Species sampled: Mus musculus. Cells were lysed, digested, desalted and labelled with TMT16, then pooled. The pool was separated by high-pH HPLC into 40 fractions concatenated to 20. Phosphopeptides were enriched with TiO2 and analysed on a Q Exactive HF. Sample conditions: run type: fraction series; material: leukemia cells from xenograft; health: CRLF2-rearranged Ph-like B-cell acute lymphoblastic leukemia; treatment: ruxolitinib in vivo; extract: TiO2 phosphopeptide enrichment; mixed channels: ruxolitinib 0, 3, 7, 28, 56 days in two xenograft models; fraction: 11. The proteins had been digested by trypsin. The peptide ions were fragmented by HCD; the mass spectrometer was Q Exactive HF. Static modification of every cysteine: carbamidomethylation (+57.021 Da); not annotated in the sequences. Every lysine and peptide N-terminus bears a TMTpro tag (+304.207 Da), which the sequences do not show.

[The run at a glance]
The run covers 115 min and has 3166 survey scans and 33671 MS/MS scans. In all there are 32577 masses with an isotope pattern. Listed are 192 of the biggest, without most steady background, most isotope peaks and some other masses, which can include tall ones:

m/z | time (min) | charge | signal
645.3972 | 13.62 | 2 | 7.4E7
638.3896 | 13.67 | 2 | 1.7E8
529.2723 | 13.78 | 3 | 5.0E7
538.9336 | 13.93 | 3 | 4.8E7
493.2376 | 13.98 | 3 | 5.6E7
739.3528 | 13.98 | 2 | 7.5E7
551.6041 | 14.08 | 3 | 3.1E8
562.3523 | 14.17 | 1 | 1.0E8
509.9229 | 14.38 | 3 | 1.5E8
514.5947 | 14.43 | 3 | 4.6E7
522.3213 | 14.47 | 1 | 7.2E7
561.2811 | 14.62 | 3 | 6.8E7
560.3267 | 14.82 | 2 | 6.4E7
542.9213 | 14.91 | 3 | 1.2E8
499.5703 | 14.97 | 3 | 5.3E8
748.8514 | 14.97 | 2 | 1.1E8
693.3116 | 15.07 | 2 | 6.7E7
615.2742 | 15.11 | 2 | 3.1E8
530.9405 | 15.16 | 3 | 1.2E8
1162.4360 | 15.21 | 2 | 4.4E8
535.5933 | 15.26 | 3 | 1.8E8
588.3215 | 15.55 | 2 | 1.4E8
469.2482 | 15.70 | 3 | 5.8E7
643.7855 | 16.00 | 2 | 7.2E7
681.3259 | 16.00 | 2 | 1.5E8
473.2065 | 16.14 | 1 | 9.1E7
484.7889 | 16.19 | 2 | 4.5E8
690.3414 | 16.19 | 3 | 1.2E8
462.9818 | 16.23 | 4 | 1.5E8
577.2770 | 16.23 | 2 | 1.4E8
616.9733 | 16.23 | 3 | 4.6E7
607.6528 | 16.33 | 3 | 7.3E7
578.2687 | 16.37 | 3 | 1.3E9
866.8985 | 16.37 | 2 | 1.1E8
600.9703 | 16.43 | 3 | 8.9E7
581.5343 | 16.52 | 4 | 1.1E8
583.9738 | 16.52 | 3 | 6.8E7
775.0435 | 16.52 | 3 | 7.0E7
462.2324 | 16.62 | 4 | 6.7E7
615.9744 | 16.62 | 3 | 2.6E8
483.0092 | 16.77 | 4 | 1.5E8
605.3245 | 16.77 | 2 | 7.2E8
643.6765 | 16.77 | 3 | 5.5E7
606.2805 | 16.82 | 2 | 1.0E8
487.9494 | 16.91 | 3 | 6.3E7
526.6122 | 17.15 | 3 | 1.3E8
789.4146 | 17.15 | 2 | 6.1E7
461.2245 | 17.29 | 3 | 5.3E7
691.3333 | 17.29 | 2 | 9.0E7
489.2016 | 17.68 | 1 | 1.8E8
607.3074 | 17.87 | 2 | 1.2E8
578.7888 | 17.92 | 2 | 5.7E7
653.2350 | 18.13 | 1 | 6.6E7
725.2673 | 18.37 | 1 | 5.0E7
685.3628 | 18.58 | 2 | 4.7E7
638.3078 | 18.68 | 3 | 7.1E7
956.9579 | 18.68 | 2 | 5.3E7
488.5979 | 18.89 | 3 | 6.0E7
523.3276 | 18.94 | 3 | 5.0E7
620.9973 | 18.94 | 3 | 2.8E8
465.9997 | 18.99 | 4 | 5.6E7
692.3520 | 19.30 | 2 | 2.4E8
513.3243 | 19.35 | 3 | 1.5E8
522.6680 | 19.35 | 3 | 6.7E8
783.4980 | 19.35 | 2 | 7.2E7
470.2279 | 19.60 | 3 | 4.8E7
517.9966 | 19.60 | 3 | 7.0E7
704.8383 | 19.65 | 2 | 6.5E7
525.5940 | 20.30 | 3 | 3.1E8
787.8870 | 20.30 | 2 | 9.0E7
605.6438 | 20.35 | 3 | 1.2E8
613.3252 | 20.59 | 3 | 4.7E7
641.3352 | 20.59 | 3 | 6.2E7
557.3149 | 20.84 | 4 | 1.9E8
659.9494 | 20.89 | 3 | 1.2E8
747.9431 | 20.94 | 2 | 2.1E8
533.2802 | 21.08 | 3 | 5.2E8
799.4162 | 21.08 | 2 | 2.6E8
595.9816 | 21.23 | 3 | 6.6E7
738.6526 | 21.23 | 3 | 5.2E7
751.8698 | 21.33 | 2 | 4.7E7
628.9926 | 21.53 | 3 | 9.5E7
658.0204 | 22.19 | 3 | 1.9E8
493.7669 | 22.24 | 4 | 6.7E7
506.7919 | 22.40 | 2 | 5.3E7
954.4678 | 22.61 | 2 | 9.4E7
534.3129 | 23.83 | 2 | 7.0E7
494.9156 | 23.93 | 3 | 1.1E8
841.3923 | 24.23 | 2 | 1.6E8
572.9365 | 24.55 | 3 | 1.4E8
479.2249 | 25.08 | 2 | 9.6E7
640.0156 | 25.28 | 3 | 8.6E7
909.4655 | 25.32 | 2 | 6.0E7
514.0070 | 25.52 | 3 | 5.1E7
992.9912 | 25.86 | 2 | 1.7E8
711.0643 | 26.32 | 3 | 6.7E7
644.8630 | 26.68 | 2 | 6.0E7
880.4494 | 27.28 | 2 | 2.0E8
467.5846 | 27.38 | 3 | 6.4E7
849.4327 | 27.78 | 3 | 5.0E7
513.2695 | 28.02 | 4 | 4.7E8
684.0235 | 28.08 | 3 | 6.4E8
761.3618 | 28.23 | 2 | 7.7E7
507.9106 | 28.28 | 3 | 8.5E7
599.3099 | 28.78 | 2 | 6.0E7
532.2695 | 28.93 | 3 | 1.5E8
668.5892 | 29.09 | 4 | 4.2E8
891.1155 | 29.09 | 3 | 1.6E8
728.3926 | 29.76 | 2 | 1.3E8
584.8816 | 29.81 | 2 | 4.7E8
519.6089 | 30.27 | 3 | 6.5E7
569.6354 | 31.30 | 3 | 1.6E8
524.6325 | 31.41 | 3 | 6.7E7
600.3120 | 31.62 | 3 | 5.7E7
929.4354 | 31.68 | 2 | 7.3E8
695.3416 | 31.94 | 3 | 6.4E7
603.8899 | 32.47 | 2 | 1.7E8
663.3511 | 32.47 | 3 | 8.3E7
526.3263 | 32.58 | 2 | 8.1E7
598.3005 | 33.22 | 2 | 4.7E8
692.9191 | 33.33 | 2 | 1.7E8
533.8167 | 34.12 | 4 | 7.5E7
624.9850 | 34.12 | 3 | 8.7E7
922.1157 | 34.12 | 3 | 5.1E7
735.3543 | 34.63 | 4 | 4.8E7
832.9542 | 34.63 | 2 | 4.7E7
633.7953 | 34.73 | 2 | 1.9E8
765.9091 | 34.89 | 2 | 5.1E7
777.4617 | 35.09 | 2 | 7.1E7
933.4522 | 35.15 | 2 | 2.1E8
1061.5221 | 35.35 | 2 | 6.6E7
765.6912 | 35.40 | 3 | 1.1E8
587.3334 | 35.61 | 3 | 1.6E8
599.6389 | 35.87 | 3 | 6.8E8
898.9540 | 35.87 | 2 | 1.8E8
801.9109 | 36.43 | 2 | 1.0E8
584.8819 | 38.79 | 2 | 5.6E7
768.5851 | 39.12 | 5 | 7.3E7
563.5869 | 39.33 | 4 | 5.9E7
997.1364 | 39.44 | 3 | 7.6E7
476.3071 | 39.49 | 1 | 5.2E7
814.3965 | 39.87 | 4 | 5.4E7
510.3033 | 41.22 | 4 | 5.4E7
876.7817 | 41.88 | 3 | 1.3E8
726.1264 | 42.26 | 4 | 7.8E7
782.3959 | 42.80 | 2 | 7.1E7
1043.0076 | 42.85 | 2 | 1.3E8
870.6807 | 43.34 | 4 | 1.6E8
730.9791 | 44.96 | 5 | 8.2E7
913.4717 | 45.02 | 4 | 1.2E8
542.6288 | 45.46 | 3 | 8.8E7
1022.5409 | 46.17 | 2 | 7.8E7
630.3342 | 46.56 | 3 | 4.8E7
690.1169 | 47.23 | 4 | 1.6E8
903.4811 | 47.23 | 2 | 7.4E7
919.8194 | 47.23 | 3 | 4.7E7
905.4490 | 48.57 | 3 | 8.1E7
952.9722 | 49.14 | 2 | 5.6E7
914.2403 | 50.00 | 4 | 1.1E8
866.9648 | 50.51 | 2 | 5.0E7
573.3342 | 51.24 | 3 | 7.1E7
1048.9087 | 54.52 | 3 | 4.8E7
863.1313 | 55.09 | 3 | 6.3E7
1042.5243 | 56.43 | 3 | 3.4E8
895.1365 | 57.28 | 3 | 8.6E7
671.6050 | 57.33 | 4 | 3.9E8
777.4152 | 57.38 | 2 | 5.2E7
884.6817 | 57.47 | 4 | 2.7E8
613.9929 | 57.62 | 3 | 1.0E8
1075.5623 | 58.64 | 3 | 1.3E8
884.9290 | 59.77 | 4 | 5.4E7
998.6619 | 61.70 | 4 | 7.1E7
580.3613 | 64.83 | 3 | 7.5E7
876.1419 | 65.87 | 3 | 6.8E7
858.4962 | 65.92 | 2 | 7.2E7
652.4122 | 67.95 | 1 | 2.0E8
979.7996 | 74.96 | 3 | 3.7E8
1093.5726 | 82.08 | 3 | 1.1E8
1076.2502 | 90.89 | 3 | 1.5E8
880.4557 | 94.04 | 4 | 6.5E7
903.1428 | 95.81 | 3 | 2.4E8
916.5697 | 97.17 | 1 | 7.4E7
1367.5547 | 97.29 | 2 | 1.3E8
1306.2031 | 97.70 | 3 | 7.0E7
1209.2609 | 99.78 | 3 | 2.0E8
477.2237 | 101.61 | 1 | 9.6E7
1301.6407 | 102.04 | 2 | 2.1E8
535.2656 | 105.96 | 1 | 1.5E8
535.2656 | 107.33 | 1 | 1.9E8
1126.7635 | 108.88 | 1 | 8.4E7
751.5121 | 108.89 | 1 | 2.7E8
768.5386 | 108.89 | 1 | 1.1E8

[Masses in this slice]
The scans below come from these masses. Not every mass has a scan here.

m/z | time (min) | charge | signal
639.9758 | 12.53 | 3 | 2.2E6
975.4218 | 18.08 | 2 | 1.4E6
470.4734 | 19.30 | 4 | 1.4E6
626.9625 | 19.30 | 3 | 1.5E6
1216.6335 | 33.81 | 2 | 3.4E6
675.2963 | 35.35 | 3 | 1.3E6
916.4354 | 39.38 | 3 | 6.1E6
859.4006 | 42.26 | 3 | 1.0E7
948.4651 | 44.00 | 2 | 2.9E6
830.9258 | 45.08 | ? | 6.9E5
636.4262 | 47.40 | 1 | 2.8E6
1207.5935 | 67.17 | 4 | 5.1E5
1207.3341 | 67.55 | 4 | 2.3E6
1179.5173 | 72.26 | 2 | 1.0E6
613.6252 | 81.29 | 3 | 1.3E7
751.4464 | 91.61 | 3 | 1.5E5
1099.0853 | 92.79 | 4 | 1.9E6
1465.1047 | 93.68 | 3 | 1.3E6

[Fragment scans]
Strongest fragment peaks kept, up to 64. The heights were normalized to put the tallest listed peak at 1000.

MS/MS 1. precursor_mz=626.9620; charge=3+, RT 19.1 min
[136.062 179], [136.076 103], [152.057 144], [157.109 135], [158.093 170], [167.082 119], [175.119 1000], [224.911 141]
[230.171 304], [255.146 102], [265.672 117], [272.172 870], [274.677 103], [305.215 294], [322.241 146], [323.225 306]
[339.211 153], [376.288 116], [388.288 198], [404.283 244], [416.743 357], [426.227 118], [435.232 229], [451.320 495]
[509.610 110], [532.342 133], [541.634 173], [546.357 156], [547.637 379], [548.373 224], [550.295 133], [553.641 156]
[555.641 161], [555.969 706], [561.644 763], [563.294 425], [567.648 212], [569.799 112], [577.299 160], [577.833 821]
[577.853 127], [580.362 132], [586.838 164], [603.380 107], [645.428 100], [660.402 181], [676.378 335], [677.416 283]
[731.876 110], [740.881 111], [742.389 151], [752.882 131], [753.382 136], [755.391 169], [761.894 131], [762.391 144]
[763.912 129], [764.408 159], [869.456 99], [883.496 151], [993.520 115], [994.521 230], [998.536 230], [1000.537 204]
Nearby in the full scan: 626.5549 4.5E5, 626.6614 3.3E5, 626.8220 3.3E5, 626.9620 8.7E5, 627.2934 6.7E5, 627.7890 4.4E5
Ion assignments:
ion	m/z
y1+	175.119
y4+	563.294
y6++	416.743
y5+	676.378
intact tag	305.215
y1-NH3+	158.093
y9-H3PO4++	577.299
y1-H2O+	157.109
b2-H3PO4++	265.672
Imm-Y	136.076
Plausible peptides:
1. S[Phospho]RS[Phospho]HDRIPYQR (confidence 98%)

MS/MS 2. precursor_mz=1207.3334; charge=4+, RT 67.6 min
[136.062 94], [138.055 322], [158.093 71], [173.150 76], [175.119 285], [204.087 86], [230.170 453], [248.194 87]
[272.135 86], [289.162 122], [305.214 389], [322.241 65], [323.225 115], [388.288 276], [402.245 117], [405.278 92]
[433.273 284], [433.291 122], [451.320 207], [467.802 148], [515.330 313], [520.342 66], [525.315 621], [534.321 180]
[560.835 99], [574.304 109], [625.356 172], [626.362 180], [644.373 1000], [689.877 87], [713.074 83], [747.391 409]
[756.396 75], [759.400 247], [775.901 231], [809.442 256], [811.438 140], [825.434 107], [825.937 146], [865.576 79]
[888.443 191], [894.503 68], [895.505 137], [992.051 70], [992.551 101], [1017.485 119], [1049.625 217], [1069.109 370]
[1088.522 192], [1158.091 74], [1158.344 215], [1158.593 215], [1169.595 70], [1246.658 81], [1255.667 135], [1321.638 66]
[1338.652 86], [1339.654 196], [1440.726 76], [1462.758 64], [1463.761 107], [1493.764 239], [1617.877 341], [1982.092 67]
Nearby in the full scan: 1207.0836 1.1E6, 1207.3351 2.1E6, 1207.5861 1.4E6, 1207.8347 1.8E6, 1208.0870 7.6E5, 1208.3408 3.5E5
Ion assignments:
ion	m/z
y5+	644.373
b4-H3PO4++	525.315
b8-H3PO4++	747.391
intact tag	305.214
y13++	1069.109
y11+	1617.877
y4+	515.330
y1+	175.119
b1+	433.273
y11++	809.442
y6+	759.400
b8-H3PO4+	1493.764
b9-H3PO4++	775.901
b4-H3PO4+	1049.625
y9+	1088.522
y7+	888.443
y5-H2O+	626.362
b6-H3PO4++	625.356
b3-H3PO4++	467.802
b10-H3PO4++ iso1	825.937
y16++	1255.667
y2+	289.162
b2++	433.291
y8+	1017.485
y3+	402.245
b4++	574.304
b10-H3PO4++	825.434
b5-H3PO4++	560.835
a1+	405.278
b7-H3PO4++	689.877
y2-NH3+	272.135
y13+++	713.074
y16-H2O++	1246.658
b2+	865.576
y1-NH3+	158.093
internal SK	520.342
Plausible peptides:
1. QKS[Phospho]DAEEDGVTGS[Phospho]QDEEDSKPKAEEDEILNR with an M+1 precursor (confidence 65%)
2. QKS[Phospho]DAEEDGVT[Phospho]GSQDEEDSKPKAEEDEILNR with an M+1 precursor (confidence 30%)
The doubt is over which residue is modified.

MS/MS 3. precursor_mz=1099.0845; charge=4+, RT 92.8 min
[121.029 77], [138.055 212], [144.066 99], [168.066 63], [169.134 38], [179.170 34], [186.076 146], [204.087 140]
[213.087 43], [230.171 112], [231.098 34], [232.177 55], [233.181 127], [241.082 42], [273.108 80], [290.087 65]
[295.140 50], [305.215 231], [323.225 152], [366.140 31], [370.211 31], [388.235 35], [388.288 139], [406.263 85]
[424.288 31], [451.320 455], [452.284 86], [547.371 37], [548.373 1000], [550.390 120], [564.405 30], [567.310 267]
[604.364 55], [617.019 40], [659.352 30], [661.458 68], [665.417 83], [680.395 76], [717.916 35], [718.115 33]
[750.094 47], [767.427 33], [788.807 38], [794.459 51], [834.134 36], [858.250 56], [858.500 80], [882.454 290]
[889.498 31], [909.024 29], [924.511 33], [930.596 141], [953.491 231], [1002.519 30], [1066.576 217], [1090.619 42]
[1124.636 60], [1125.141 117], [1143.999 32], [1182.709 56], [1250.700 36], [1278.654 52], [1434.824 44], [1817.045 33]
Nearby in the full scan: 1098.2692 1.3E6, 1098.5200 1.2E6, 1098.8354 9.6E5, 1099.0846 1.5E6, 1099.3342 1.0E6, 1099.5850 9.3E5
Ion assignments:
ion	m/z
y1+	451.320
intact tag	305.215
y15++ iso1	1125.141
b1+	406.263
y15++	1124.636
b3+	604.364
y15+++	750.094
b6+	889.498
y2+	564.405
Plausible peptides:
1. TPTPSTPGDTQPNT[Phospho]PAPVPPAEDGIKIEENSLK with an M+2 precursor (confidence 35%)
2. TPTPSTPGDT[Phospho]QPNTPAPVPPAEDGIKIEENSLK with an M+2 precursor (confidence 10%)
3. TPTPST[Phospho]PGDTQPNTPAPVPPAEDGIKIEENSLK with an M+2 precursor (confidence 5%)
4. anything else (confidence 50%)
The doubt is over which residue is modified.

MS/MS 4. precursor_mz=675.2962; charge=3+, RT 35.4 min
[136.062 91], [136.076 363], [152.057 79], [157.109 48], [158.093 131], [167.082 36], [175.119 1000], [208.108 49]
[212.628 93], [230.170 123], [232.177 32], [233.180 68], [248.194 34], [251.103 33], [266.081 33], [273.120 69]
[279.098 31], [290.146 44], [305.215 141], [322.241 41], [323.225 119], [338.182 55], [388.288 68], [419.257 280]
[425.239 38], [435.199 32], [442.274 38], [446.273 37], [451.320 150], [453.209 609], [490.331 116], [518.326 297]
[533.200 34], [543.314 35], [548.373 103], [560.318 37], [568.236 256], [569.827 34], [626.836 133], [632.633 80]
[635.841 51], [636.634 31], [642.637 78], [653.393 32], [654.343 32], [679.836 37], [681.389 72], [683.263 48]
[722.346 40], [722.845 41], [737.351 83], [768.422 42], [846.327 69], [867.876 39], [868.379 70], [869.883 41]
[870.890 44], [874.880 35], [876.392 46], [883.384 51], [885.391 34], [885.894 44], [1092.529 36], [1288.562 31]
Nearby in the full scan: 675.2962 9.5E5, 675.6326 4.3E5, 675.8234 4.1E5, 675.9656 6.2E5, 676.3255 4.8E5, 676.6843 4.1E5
Ion assignments:
ion	m/z
y1+	175.119
y3+	453.209
Imm-Y	136.076
b2+	518.326
b1+	419.257
y4+	568.236
intact tag	305.215
y1-NH3+	158.093
a2+	490.331
b10-H3PO4++	737.351
precursor-H3PO4+++	642.637
b3+	681.389
b11++ iso1	868.379
y2-NH3+	273.120
y6+	846.327
y5+	683.263
y1-H2O+	157.109
b12-H3PO4++	876.392
y2+	290.146
b4+	768.422
b11++	867.876
b9-H3PO4++	679.836
internal YS	251.103
a3+	653.393
y3-H2O+	435.199
internal YD	279.098
Plausible peptides:
1. NVYSS[Phospho]SRYDDYDR (confidence 50%)
2. NVYSSS[Phospho]RYDDYDR (confidence 45%)
The doubt is over which residue is modified.

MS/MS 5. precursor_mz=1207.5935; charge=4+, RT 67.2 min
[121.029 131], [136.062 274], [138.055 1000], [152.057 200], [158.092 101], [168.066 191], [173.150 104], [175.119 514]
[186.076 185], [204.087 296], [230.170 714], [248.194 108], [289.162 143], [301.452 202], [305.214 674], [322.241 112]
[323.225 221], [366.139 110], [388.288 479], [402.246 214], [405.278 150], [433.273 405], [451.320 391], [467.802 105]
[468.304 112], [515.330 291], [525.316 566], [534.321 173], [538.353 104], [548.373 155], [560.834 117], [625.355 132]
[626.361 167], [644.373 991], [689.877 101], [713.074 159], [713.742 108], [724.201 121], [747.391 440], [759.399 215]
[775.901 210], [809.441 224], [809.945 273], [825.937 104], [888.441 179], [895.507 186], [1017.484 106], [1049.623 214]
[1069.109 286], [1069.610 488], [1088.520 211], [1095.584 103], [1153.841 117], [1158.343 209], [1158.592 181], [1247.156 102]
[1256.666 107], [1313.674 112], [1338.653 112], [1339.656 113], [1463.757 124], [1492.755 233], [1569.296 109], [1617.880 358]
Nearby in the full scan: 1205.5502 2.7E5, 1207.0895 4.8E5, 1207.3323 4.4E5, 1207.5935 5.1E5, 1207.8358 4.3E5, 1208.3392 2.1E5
Ion assignments:
ion	m/z
y5+	644.373
intact tag	305.214
b4-H3PO4++	525.316
y1+	175.119
y13++ iso1	1069.610
b8-H3PO4++	747.391
b1+	433.273
y11+	1617.880
y4+	515.330
y13++	1069.109
y11++ iso1	809.945
y11++	809.441
y6+	759.399
b4-H3PO4+	1049.623
y3+	402.246
y9+	1088.520
b9-H3PO4++	775.901
y7+	888.441
y5-H2O+	626.361
y13+++	713.074
a1+	405.278
y2+	289.162
b6-H3PO4++	625.355
b5-H3PO4++	560.834
b3-H3PO4++ iso1	468.304
y8+	1017.484
b3-H3PO4++	467.802
y16-NH3++	1247.156
b7-H3PO4++	689.877
y1-NH3+	158.092
Plausible peptides:
1. QKS[Phospho]DAEEDGVTGS[Phospho]QDEEDSKPKAEEDEILNR with an M+2 precursor (confidence 55%)
2. QKS[Phospho]DAEEDGVT[Phospho]GSQDEEDSKPKAEEDEILNR with an M+2 precursor (confidence 30%)
3. anything else (confidence 15%)
The doubt is over which residue is modified.

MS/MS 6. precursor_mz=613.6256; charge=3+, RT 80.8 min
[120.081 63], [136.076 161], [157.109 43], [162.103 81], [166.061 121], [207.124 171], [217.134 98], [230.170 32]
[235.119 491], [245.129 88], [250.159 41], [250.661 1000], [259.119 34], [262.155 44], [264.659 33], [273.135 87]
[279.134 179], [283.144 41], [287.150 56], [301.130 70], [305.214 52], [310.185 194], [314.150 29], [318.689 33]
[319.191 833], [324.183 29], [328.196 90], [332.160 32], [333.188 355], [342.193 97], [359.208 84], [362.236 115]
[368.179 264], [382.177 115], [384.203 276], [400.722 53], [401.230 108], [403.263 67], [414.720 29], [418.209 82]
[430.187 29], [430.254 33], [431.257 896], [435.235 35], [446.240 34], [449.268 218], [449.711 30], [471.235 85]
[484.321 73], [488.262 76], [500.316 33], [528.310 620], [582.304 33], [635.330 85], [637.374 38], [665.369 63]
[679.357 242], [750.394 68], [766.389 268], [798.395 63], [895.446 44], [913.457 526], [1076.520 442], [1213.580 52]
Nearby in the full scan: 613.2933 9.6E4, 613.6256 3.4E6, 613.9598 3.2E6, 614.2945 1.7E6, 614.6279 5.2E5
Ion assignments:
ion	m/z
b2-H3PO4+	431.257
b3-H3PO4+	528.310
y7+	913.457
internal PH	235.119
y8+	1076.520
b4-H3PO4++	333.188
y6+	766.389
y5+	679.357
y2+	279.134
internal PH-CO	207.124
Imm-Y	136.076
b4++	382.177
b1+	362.236
internal PFR	401.230
internal PF-CO	217.134
internal PF	245.129
internal HY-CO	273.135
y3-NH3+	418.209
internal SPFR	488.262
internal HY	301.130
b4-H3PO4+	665.369
Imm-F	120.081
intact tag	305.214
y9+	1213.580
y7-H2O+	895.446
y4-NH3++	283.144
y3+	435.235
y4+	582.304
internal FSP	332.160
internal FSP-H2O	314.150
b5-H3PO4++	414.720
Plausible peptides:
1. GS[Phospho]PHYFSPFRPY (confidence 99%)

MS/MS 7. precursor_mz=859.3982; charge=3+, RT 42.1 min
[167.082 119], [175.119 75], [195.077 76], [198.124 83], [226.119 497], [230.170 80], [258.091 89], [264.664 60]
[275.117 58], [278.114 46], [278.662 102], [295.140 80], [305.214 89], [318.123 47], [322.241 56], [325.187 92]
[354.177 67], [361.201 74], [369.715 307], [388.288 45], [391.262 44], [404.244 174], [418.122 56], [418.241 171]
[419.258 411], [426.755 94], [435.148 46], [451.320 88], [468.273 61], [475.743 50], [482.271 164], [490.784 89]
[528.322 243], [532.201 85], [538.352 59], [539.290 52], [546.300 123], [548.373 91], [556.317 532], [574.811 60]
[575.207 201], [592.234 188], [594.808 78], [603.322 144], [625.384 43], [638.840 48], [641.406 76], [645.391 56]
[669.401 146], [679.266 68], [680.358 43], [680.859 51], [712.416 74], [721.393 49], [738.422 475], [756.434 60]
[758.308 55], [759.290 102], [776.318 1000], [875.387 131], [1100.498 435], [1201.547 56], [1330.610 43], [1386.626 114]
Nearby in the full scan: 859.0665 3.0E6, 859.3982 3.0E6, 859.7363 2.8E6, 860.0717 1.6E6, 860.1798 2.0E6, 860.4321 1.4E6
Ion assignments:
ion	m/z
y6+	776.318
b2+	556.317
internal PQ	226.119
b4-H3PO4+	738.422
y9+	1100.498
b1+	419.258
b4-H3PO4++	369.715
a2+	528.322
y4-NH3+	575.207
y4+	592.234
b5-H3PO4++	418.241
b6-H3PO4++	482.271
b3+	669.401
y7+	875.387
y13+	1386.626
y6-NH3+	759.290
b2++	278.662
internal PQV	325.187
intact tag	305.214
internal PC	258.091
internal PQ-CO	198.124
a3+	641.406
y1+	175.119
y5+	679.266
y10+	1201.547
internal PCC	418.122
y6-H2O+	758.308
b2-NH3+	539.290
y2-NH3+	318.123
a1+	391.262
Plausible peptides:
1. NHLS[Phospho]PQEGGATPQVPSPCCR (confidence 99%)

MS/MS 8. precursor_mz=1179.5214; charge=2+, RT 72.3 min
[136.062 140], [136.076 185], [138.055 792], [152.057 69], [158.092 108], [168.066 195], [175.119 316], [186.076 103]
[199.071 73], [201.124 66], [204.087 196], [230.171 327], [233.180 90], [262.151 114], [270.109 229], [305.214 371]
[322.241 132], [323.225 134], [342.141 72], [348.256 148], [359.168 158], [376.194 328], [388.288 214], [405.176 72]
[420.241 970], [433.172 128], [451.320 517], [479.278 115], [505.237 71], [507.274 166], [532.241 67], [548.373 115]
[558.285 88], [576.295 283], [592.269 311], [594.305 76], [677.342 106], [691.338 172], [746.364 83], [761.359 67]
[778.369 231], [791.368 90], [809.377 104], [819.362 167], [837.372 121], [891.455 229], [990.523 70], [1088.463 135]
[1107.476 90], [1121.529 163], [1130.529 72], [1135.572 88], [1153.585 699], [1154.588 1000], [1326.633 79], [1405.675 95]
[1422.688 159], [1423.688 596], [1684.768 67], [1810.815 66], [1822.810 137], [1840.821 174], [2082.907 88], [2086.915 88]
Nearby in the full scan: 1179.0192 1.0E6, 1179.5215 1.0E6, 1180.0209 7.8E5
Ion assignments:
ion	m/z
y10+ iso1	1154.588
b1+	420.241
y10+	1153.585
y13+ iso1	1423.688
intact tag	305.214
y3+	376.194
y1+	175.119
y5+	592.269
b3-H2O+	576.295
y7+	778.369
y8+	891.455
internal PGD	270.109
Imm-Y	136.076
y6+	691.338
b2+	507.274
y13+	1422.688
y3-NH3+	359.168
internal PGDY	433.172
b5-H3PO4+	837.372
a2+	479.278
y2+	262.151
y1-NH3+	158.092
b4-H3PO4+	677.342
y10-H2O+	1135.572
b3+	594.305
y4+	505.237
y9+	990.523
internal PGDYV	532.241
internal LS	201.124
Plausible peptides:
1. DSST[Phospho]CPGDYVLSVSENSR with an M+1 precursor (confidence 90%)
2. DSS[Phospho]TCPGDYVLSVSENSR with an M+1 precursor (confidence 5%)
The doubt is over which residue is modified.

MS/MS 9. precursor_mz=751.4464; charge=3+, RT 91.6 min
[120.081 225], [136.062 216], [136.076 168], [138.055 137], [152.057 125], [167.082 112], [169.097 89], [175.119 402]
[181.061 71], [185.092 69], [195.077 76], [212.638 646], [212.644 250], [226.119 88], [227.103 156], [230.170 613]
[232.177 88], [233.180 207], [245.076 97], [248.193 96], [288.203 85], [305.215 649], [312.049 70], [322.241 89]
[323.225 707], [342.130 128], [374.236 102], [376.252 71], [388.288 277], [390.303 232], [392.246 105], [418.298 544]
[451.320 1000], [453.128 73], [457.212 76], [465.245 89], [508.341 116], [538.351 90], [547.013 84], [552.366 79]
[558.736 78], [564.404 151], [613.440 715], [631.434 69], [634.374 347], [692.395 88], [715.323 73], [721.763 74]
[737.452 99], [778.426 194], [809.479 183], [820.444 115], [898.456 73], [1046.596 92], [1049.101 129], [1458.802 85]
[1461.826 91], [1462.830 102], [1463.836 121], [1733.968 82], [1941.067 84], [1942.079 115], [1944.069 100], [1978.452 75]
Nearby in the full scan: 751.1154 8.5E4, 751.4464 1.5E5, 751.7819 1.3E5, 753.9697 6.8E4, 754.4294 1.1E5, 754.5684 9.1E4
Ion assignments:
ion	m/z
y5+	613.440
intact tag	305.215
b1+	418.298
y1+	175.119
b3+	634.374
a1+	390.303
b5+	778.426
y12++	809.479
y10++	737.452
y2+	288.203
b11-H2O+	1733.968
Plausible peptides:
1. ITDGSPSKEDLLVLR with an M+1 precursor (confidence 85%)
2. anything else (confidence 15%)

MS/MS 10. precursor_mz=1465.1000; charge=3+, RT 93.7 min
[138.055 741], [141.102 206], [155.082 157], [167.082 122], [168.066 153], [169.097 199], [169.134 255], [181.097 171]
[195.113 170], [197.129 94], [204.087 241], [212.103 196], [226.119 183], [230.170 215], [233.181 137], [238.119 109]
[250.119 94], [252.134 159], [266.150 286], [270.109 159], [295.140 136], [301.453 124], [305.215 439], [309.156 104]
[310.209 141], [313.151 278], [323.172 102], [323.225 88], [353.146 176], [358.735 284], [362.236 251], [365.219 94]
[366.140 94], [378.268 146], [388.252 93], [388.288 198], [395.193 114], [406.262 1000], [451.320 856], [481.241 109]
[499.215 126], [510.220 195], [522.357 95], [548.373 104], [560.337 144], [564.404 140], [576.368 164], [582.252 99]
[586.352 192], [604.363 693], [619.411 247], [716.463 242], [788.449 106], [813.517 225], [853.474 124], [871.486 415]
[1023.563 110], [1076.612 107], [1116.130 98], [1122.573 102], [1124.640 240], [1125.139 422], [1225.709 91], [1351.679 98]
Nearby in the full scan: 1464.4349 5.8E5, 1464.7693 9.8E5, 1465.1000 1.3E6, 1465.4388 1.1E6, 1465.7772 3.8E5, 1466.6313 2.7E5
Ion assignments:
ion	m/z
b1+	406.262
y1+	451.320
b3+	604.363
intact tag	305.215
y15++ iso1	1125.139
b6-H3PO4+	871.486
internal PAP	266.150
internal PNT	313.151
y15++	1124.640
internal PPAED	510.220
b3-H2O+	586.352
a3+	576.368
internal PGD	270.109
a1+	378.268
y2+	564.404
internal PNT-H2O	295.140
internal PGDTQ	499.215
internal PPAE	395.193
y6+	1023.563
internal PNTPA	481.241
b5+	788.449
y15-NH3++	1116.130
internal PAPV	365.219
Plausible peptides:
1. TPTPST[Phospho]PGDTQPNTPAPVPPAEDGIKIEENSLK with an M+2 precursor (confidence 40%)
2. TPTPST[Phospho]PGDTQPN[Deamidated]TPAPVPPAEDGIKIEENSLK with an M+1 precursor (confidence 30%)
3. TPTPST[Phospho]PGDTQ[Deamidated]PNTPAPVPPAEDGIKIEENSLK with an M+1 precursor (confidence 10%)
4. anything else (confidence 20%)
Deamidation and a 13C precursor both add about 1 Da.

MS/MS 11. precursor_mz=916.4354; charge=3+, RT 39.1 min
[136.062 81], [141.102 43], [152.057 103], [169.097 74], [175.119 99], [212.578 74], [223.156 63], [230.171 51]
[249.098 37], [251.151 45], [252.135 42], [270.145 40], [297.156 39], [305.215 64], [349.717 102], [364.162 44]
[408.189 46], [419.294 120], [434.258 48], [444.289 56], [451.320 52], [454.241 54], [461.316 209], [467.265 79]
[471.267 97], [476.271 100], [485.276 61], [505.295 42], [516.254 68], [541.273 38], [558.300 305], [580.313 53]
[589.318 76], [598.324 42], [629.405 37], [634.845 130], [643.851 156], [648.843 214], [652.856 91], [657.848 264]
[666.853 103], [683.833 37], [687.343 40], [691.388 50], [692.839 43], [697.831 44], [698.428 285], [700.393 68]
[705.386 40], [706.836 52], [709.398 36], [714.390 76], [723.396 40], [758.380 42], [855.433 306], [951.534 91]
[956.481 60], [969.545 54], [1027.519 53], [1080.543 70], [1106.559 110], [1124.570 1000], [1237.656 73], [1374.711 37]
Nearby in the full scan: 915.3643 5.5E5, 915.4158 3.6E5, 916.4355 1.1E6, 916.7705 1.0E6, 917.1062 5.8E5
Ion assignments:
ion	m/z
y11+	1124.570
y8+	855.433
y5+	558.300
b4-H3PO4+	698.428
b1+	461.316
y11-H2O+	1106.559
b4-H3PO4++	349.717
y1+	175.119
y4+	471.267
internal PA	169.097
y12+	1237.656
intact tag	305.215
internal HL-CO	223.156
y9+	956.481
y4-NH3+	454.241
y10+	1027.519
b10-H3PO4++	706.836
internal HL	251.151
internal PEH	364.162
internal PA-CO	141.102
y7+	758.380
internal PAT-H2O	252.135
y6+	687.343
internal PAT	270.145
internal PAQ	297.156
y5-NH3+	541.273
y13+	1374.711
b3+	629.405
Plausible peptides:
1. RPAS[Phospho]PSS[Phospho]PEHLPATPAESPAQR (confidence 65%)
2. RPAS[Phospho]PS[Phospho]SPEHLPATPAESPAQR (confidence 30%)
The doubt is over which residue is modified.

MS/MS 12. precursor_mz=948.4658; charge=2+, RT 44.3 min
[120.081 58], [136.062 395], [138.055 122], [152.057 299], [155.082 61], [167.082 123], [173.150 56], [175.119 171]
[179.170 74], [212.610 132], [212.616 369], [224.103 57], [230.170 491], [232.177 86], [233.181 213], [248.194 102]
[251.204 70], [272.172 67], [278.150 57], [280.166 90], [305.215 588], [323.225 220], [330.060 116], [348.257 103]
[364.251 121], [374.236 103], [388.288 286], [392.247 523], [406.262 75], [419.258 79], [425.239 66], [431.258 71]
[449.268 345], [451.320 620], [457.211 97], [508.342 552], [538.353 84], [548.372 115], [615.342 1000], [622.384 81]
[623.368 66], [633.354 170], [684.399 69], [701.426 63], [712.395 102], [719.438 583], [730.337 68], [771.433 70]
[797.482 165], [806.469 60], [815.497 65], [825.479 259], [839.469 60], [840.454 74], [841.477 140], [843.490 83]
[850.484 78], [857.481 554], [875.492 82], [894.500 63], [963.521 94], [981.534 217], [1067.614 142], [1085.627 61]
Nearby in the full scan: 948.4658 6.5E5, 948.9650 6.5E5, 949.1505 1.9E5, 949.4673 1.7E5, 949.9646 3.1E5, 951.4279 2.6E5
Ion assignments:
ion	m/z
b4-H3PO4+	615.342
y1+	451.320
intact tag	305.215
y4+	719.438
y2+	508.342
b1+	392.247
b2+	449.268
b6-H3PO4+	825.479
a1+	364.251
b5-H3PO4+	712.395
y6-H3PO4+	875.492
y3+	622.384
b2-H2O+	431.258
y4-H2O+	701.426
y8-H3PO4+	1085.627
y5+	806.469
Plausible peptides:
1. SGPS[Phospho]PLS[Phospho]SPNGK (confidence 65%)
2. SGPS[Phospho]PLSS[Phospho]PNGK (confidence 30%)
The doubt is over which residue is modified.

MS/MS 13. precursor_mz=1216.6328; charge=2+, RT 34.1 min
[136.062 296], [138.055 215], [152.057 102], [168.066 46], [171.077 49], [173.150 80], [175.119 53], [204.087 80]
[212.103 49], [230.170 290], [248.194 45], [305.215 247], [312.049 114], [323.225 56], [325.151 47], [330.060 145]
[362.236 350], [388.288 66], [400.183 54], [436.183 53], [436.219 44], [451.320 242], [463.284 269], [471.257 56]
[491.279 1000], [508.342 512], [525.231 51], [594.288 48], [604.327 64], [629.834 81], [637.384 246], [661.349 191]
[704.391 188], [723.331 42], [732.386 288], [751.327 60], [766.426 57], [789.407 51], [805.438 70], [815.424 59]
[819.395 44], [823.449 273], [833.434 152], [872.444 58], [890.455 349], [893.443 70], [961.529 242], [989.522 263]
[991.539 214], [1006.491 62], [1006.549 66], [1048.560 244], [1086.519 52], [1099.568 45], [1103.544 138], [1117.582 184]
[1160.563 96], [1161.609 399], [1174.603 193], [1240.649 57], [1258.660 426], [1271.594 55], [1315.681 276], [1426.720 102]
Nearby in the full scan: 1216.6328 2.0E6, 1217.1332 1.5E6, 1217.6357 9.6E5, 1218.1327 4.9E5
Ion assignments:
ion	m/z
b2+	491.279
y2+	508.342
y10+	1258.660
y9+	1161.609
b1+	362.236
b7+	890.455
b5+	732.386
y11+	1315.681
y5+	823.449
a2+	463.284
b8+	989.522
intact tag	305.215
y3+	637.384
y8+	1048.560
y1+	451.320
a8+	961.529
y7+	991.539
b10+	1174.603
b4+	661.349
a5+	704.391
b9+	1117.582
b6+	833.434
y12-NH3+	1426.720
y10++	629.834
y5-H2O+	805.438
b3+	604.327
b6-H2O+	815.424
b7-H2O+	872.444
y4+	766.426
y10-H2O+	1240.649
internal P[Oxidation]GATG	400.183
internal P[Oxidation]GPAGE	525.231
internal P[Oxidation]G	171.077
internal GPP[Oxidation]G	325.151
b9-H2O+	1099.568
internal PP[Oxidation]GPA	436.219
Plausible peptides:
1. GEP[Oxidation]GATGVQGPP[Oxidation]GPAGEEGK (confidence 90%)

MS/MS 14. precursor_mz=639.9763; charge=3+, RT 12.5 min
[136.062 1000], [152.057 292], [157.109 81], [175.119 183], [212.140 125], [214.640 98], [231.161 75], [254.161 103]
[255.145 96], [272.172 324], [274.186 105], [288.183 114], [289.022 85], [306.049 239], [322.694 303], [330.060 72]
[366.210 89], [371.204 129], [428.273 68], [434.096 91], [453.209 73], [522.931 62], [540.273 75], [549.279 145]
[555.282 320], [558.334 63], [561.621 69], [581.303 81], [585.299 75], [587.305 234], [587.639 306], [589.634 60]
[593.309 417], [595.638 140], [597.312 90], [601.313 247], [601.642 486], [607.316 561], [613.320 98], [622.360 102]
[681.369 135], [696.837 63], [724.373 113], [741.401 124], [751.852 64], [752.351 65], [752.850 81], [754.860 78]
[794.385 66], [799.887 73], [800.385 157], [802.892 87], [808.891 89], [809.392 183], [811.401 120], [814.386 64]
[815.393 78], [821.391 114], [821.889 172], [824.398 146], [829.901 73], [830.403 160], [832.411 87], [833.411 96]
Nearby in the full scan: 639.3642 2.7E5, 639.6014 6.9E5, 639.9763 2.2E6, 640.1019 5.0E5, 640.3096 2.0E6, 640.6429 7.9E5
Ion assignments:
ion	m/z
precursor-H3PO4+++	607.316
y2+	272.172
b3-H3PO4++	322.694
y1+	175.119
y6++	371.204
y6+	741.401
y7-NH3+	811.401
b2++	288.183
y6-NH3+	724.373
y2-H2O+	254.161
y3++	214.640
y2-NH3+	255.145
b4-H3PO4++	366.210
y1-H2O+	157.109
b1++	231.161
b8-H3PO4++	540.273
y3+	428.273
b2-NH3+	558.334
b11-H3PO4++	696.837
Plausible peptides:
1. RNS[Phospho]SSSSSPSERPR (confidence 80%)
2. RNSS[Phospho]SSSSPSERPR (confidence 10%)
The doubt is over which residue is modified.

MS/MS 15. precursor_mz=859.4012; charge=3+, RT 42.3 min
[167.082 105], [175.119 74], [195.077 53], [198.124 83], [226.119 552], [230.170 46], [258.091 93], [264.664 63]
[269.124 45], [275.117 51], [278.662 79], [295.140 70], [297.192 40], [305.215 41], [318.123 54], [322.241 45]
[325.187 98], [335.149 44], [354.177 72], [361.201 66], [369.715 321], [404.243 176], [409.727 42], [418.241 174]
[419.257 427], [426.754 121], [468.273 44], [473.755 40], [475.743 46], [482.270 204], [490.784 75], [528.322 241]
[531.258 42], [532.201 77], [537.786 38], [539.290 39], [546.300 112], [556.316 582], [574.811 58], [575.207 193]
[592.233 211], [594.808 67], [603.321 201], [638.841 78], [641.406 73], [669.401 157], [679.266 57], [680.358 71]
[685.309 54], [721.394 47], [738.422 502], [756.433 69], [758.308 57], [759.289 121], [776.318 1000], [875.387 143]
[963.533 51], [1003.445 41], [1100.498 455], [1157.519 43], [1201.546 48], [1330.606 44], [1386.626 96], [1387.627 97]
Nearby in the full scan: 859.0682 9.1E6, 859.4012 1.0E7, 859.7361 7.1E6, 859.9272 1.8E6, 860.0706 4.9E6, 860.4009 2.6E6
Same precursor as scan 7 and at about the same time. The peaks in common include scan 7's y1+, y4+, y5+, y6+, y7+, y9+, y10+ and y13+.
Ion assignments:
ion	m/z
y6+	776.318
b2+	556.316
internal PQ	226.119
b4-H3PO4+	738.422
y9+	1100.498
b1+	419.257
b4-H3PO4++	369.715
a2+	528.322
y4+	592.233
b6-H3PO4++	482.270
y4-NH3+	575.207
b5-H3PO4++	418.241
b3+	669.401
y7+	875.387
y6-NH3+	759.289
internal PQV	325.187
y13+ iso1	1387.627
y13+	1386.626
internal PC	258.091
internal PQ-CO	198.124
b2++	278.662
y1+	175.119
a3+	641.406
y6-H2O+	758.308
y5+	679.266
y2-NH3+	318.123
y13-NH3++	685.309
b6-H3PO4+	963.533
y10+	1201.546
y2+	335.149
b6++	531.258
intact tag	305.215
y8+	1003.445
b2-NH3+	539.290
Plausible peptides:
1. NHLS[Phospho]PQEGGATPQVPSPCCR (confidence 90%)

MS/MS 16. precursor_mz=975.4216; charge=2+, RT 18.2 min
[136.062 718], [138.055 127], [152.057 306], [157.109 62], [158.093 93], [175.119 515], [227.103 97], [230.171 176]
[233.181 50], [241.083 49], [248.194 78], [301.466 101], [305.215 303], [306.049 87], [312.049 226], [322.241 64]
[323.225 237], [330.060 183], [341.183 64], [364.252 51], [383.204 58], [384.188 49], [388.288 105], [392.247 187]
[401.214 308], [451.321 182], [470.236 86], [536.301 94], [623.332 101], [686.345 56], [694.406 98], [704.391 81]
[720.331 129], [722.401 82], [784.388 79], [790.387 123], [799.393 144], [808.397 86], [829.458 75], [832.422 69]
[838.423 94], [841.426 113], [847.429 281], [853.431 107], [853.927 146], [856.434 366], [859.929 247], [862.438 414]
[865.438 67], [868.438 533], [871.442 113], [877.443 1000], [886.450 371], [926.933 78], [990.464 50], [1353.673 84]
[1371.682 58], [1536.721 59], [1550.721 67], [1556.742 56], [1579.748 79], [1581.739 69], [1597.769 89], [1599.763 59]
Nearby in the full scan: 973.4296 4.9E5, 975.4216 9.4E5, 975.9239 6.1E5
Ion assignments:
ion	m/z
y1+	175.119
y3+	401.214
intact tag	305.215
b1+	392.247
y6-H3PO4+	720.331
b4+	623.332
a5+	694.406
b3+	536.301
y1-NH3+	158.093
y4-H3PO4+	470.236
b5+	722.401
b5-H2O+	704.391
y1-H2O+	157.109
y3-H2O+	383.204
a1+	364.252
y3-NH3+	384.188
Plausible peptides:
1. SGSSVS[Phospho]SRSYS[Phospho]PER (confidence 55%)
2. SGSSVSS[Phospho]RSYS[Phospho]PER (confidence 35%)
The doubt is over which residue is modified.

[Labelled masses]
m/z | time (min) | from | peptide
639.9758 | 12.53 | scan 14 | RNS[Phospho]SSSSSPSERPR (site uncertain)
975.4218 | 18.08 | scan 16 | SGSSVS[Phospho]SRSYS[Phospho]PER (site uncertain)
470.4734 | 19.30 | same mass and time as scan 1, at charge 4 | S[Phospho]RS[Phospho]HDRIPYQR
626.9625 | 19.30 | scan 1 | S[Phospho]RS[Phospho]HDRIPYQR
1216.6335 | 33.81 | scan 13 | GEP[Oxidation]GATGVQGPP[Oxidation]GPAGEEGK
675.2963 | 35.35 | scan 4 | NVYSS[Phospho]SRYDDYDR (site uncertain)
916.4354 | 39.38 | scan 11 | RPAS[Phospho]PSS[Phospho]PEHLPATPAESPAQR (site uncertain)
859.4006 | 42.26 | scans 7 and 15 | NHLS[Phospho]PQEGGATPQVPSPCCR
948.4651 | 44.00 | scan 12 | SGPS[Phospho]PLS[Phospho]SPNGK (site uncertain)
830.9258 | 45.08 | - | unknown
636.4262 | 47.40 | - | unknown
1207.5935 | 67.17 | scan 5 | QKS[Phospho]DAEEDGVTGS[Phospho]QDEEDSKPKAEEDEILNR with an M+2 precursor (site uncertain)
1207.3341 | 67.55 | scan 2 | QKS[Phospho]DAEEDGVTGS[Phospho]QDEEDSKPKAEEDEILNR with an M+1 precursor (site uncertain)
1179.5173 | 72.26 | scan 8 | DSST[Phospho]CPGDYVLSVSENSR with an M+1 precursor (site uncertain)
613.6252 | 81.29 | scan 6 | GS[Phospho]PHYFSPFRPY
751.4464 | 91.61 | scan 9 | ITDGSPSKEDLLVLR with an M+1 precursor
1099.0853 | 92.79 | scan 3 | TPTPSTPGDTQPNT[Phospho]PAPVPPAEDGIKIEENSLK with an M+2 precursor (only a guess)
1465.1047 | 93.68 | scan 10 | TPTPST[Phospho]PGDTQPNTPAPVPPAEDGIKIEENSLK with an M+2 precursor (only a guess)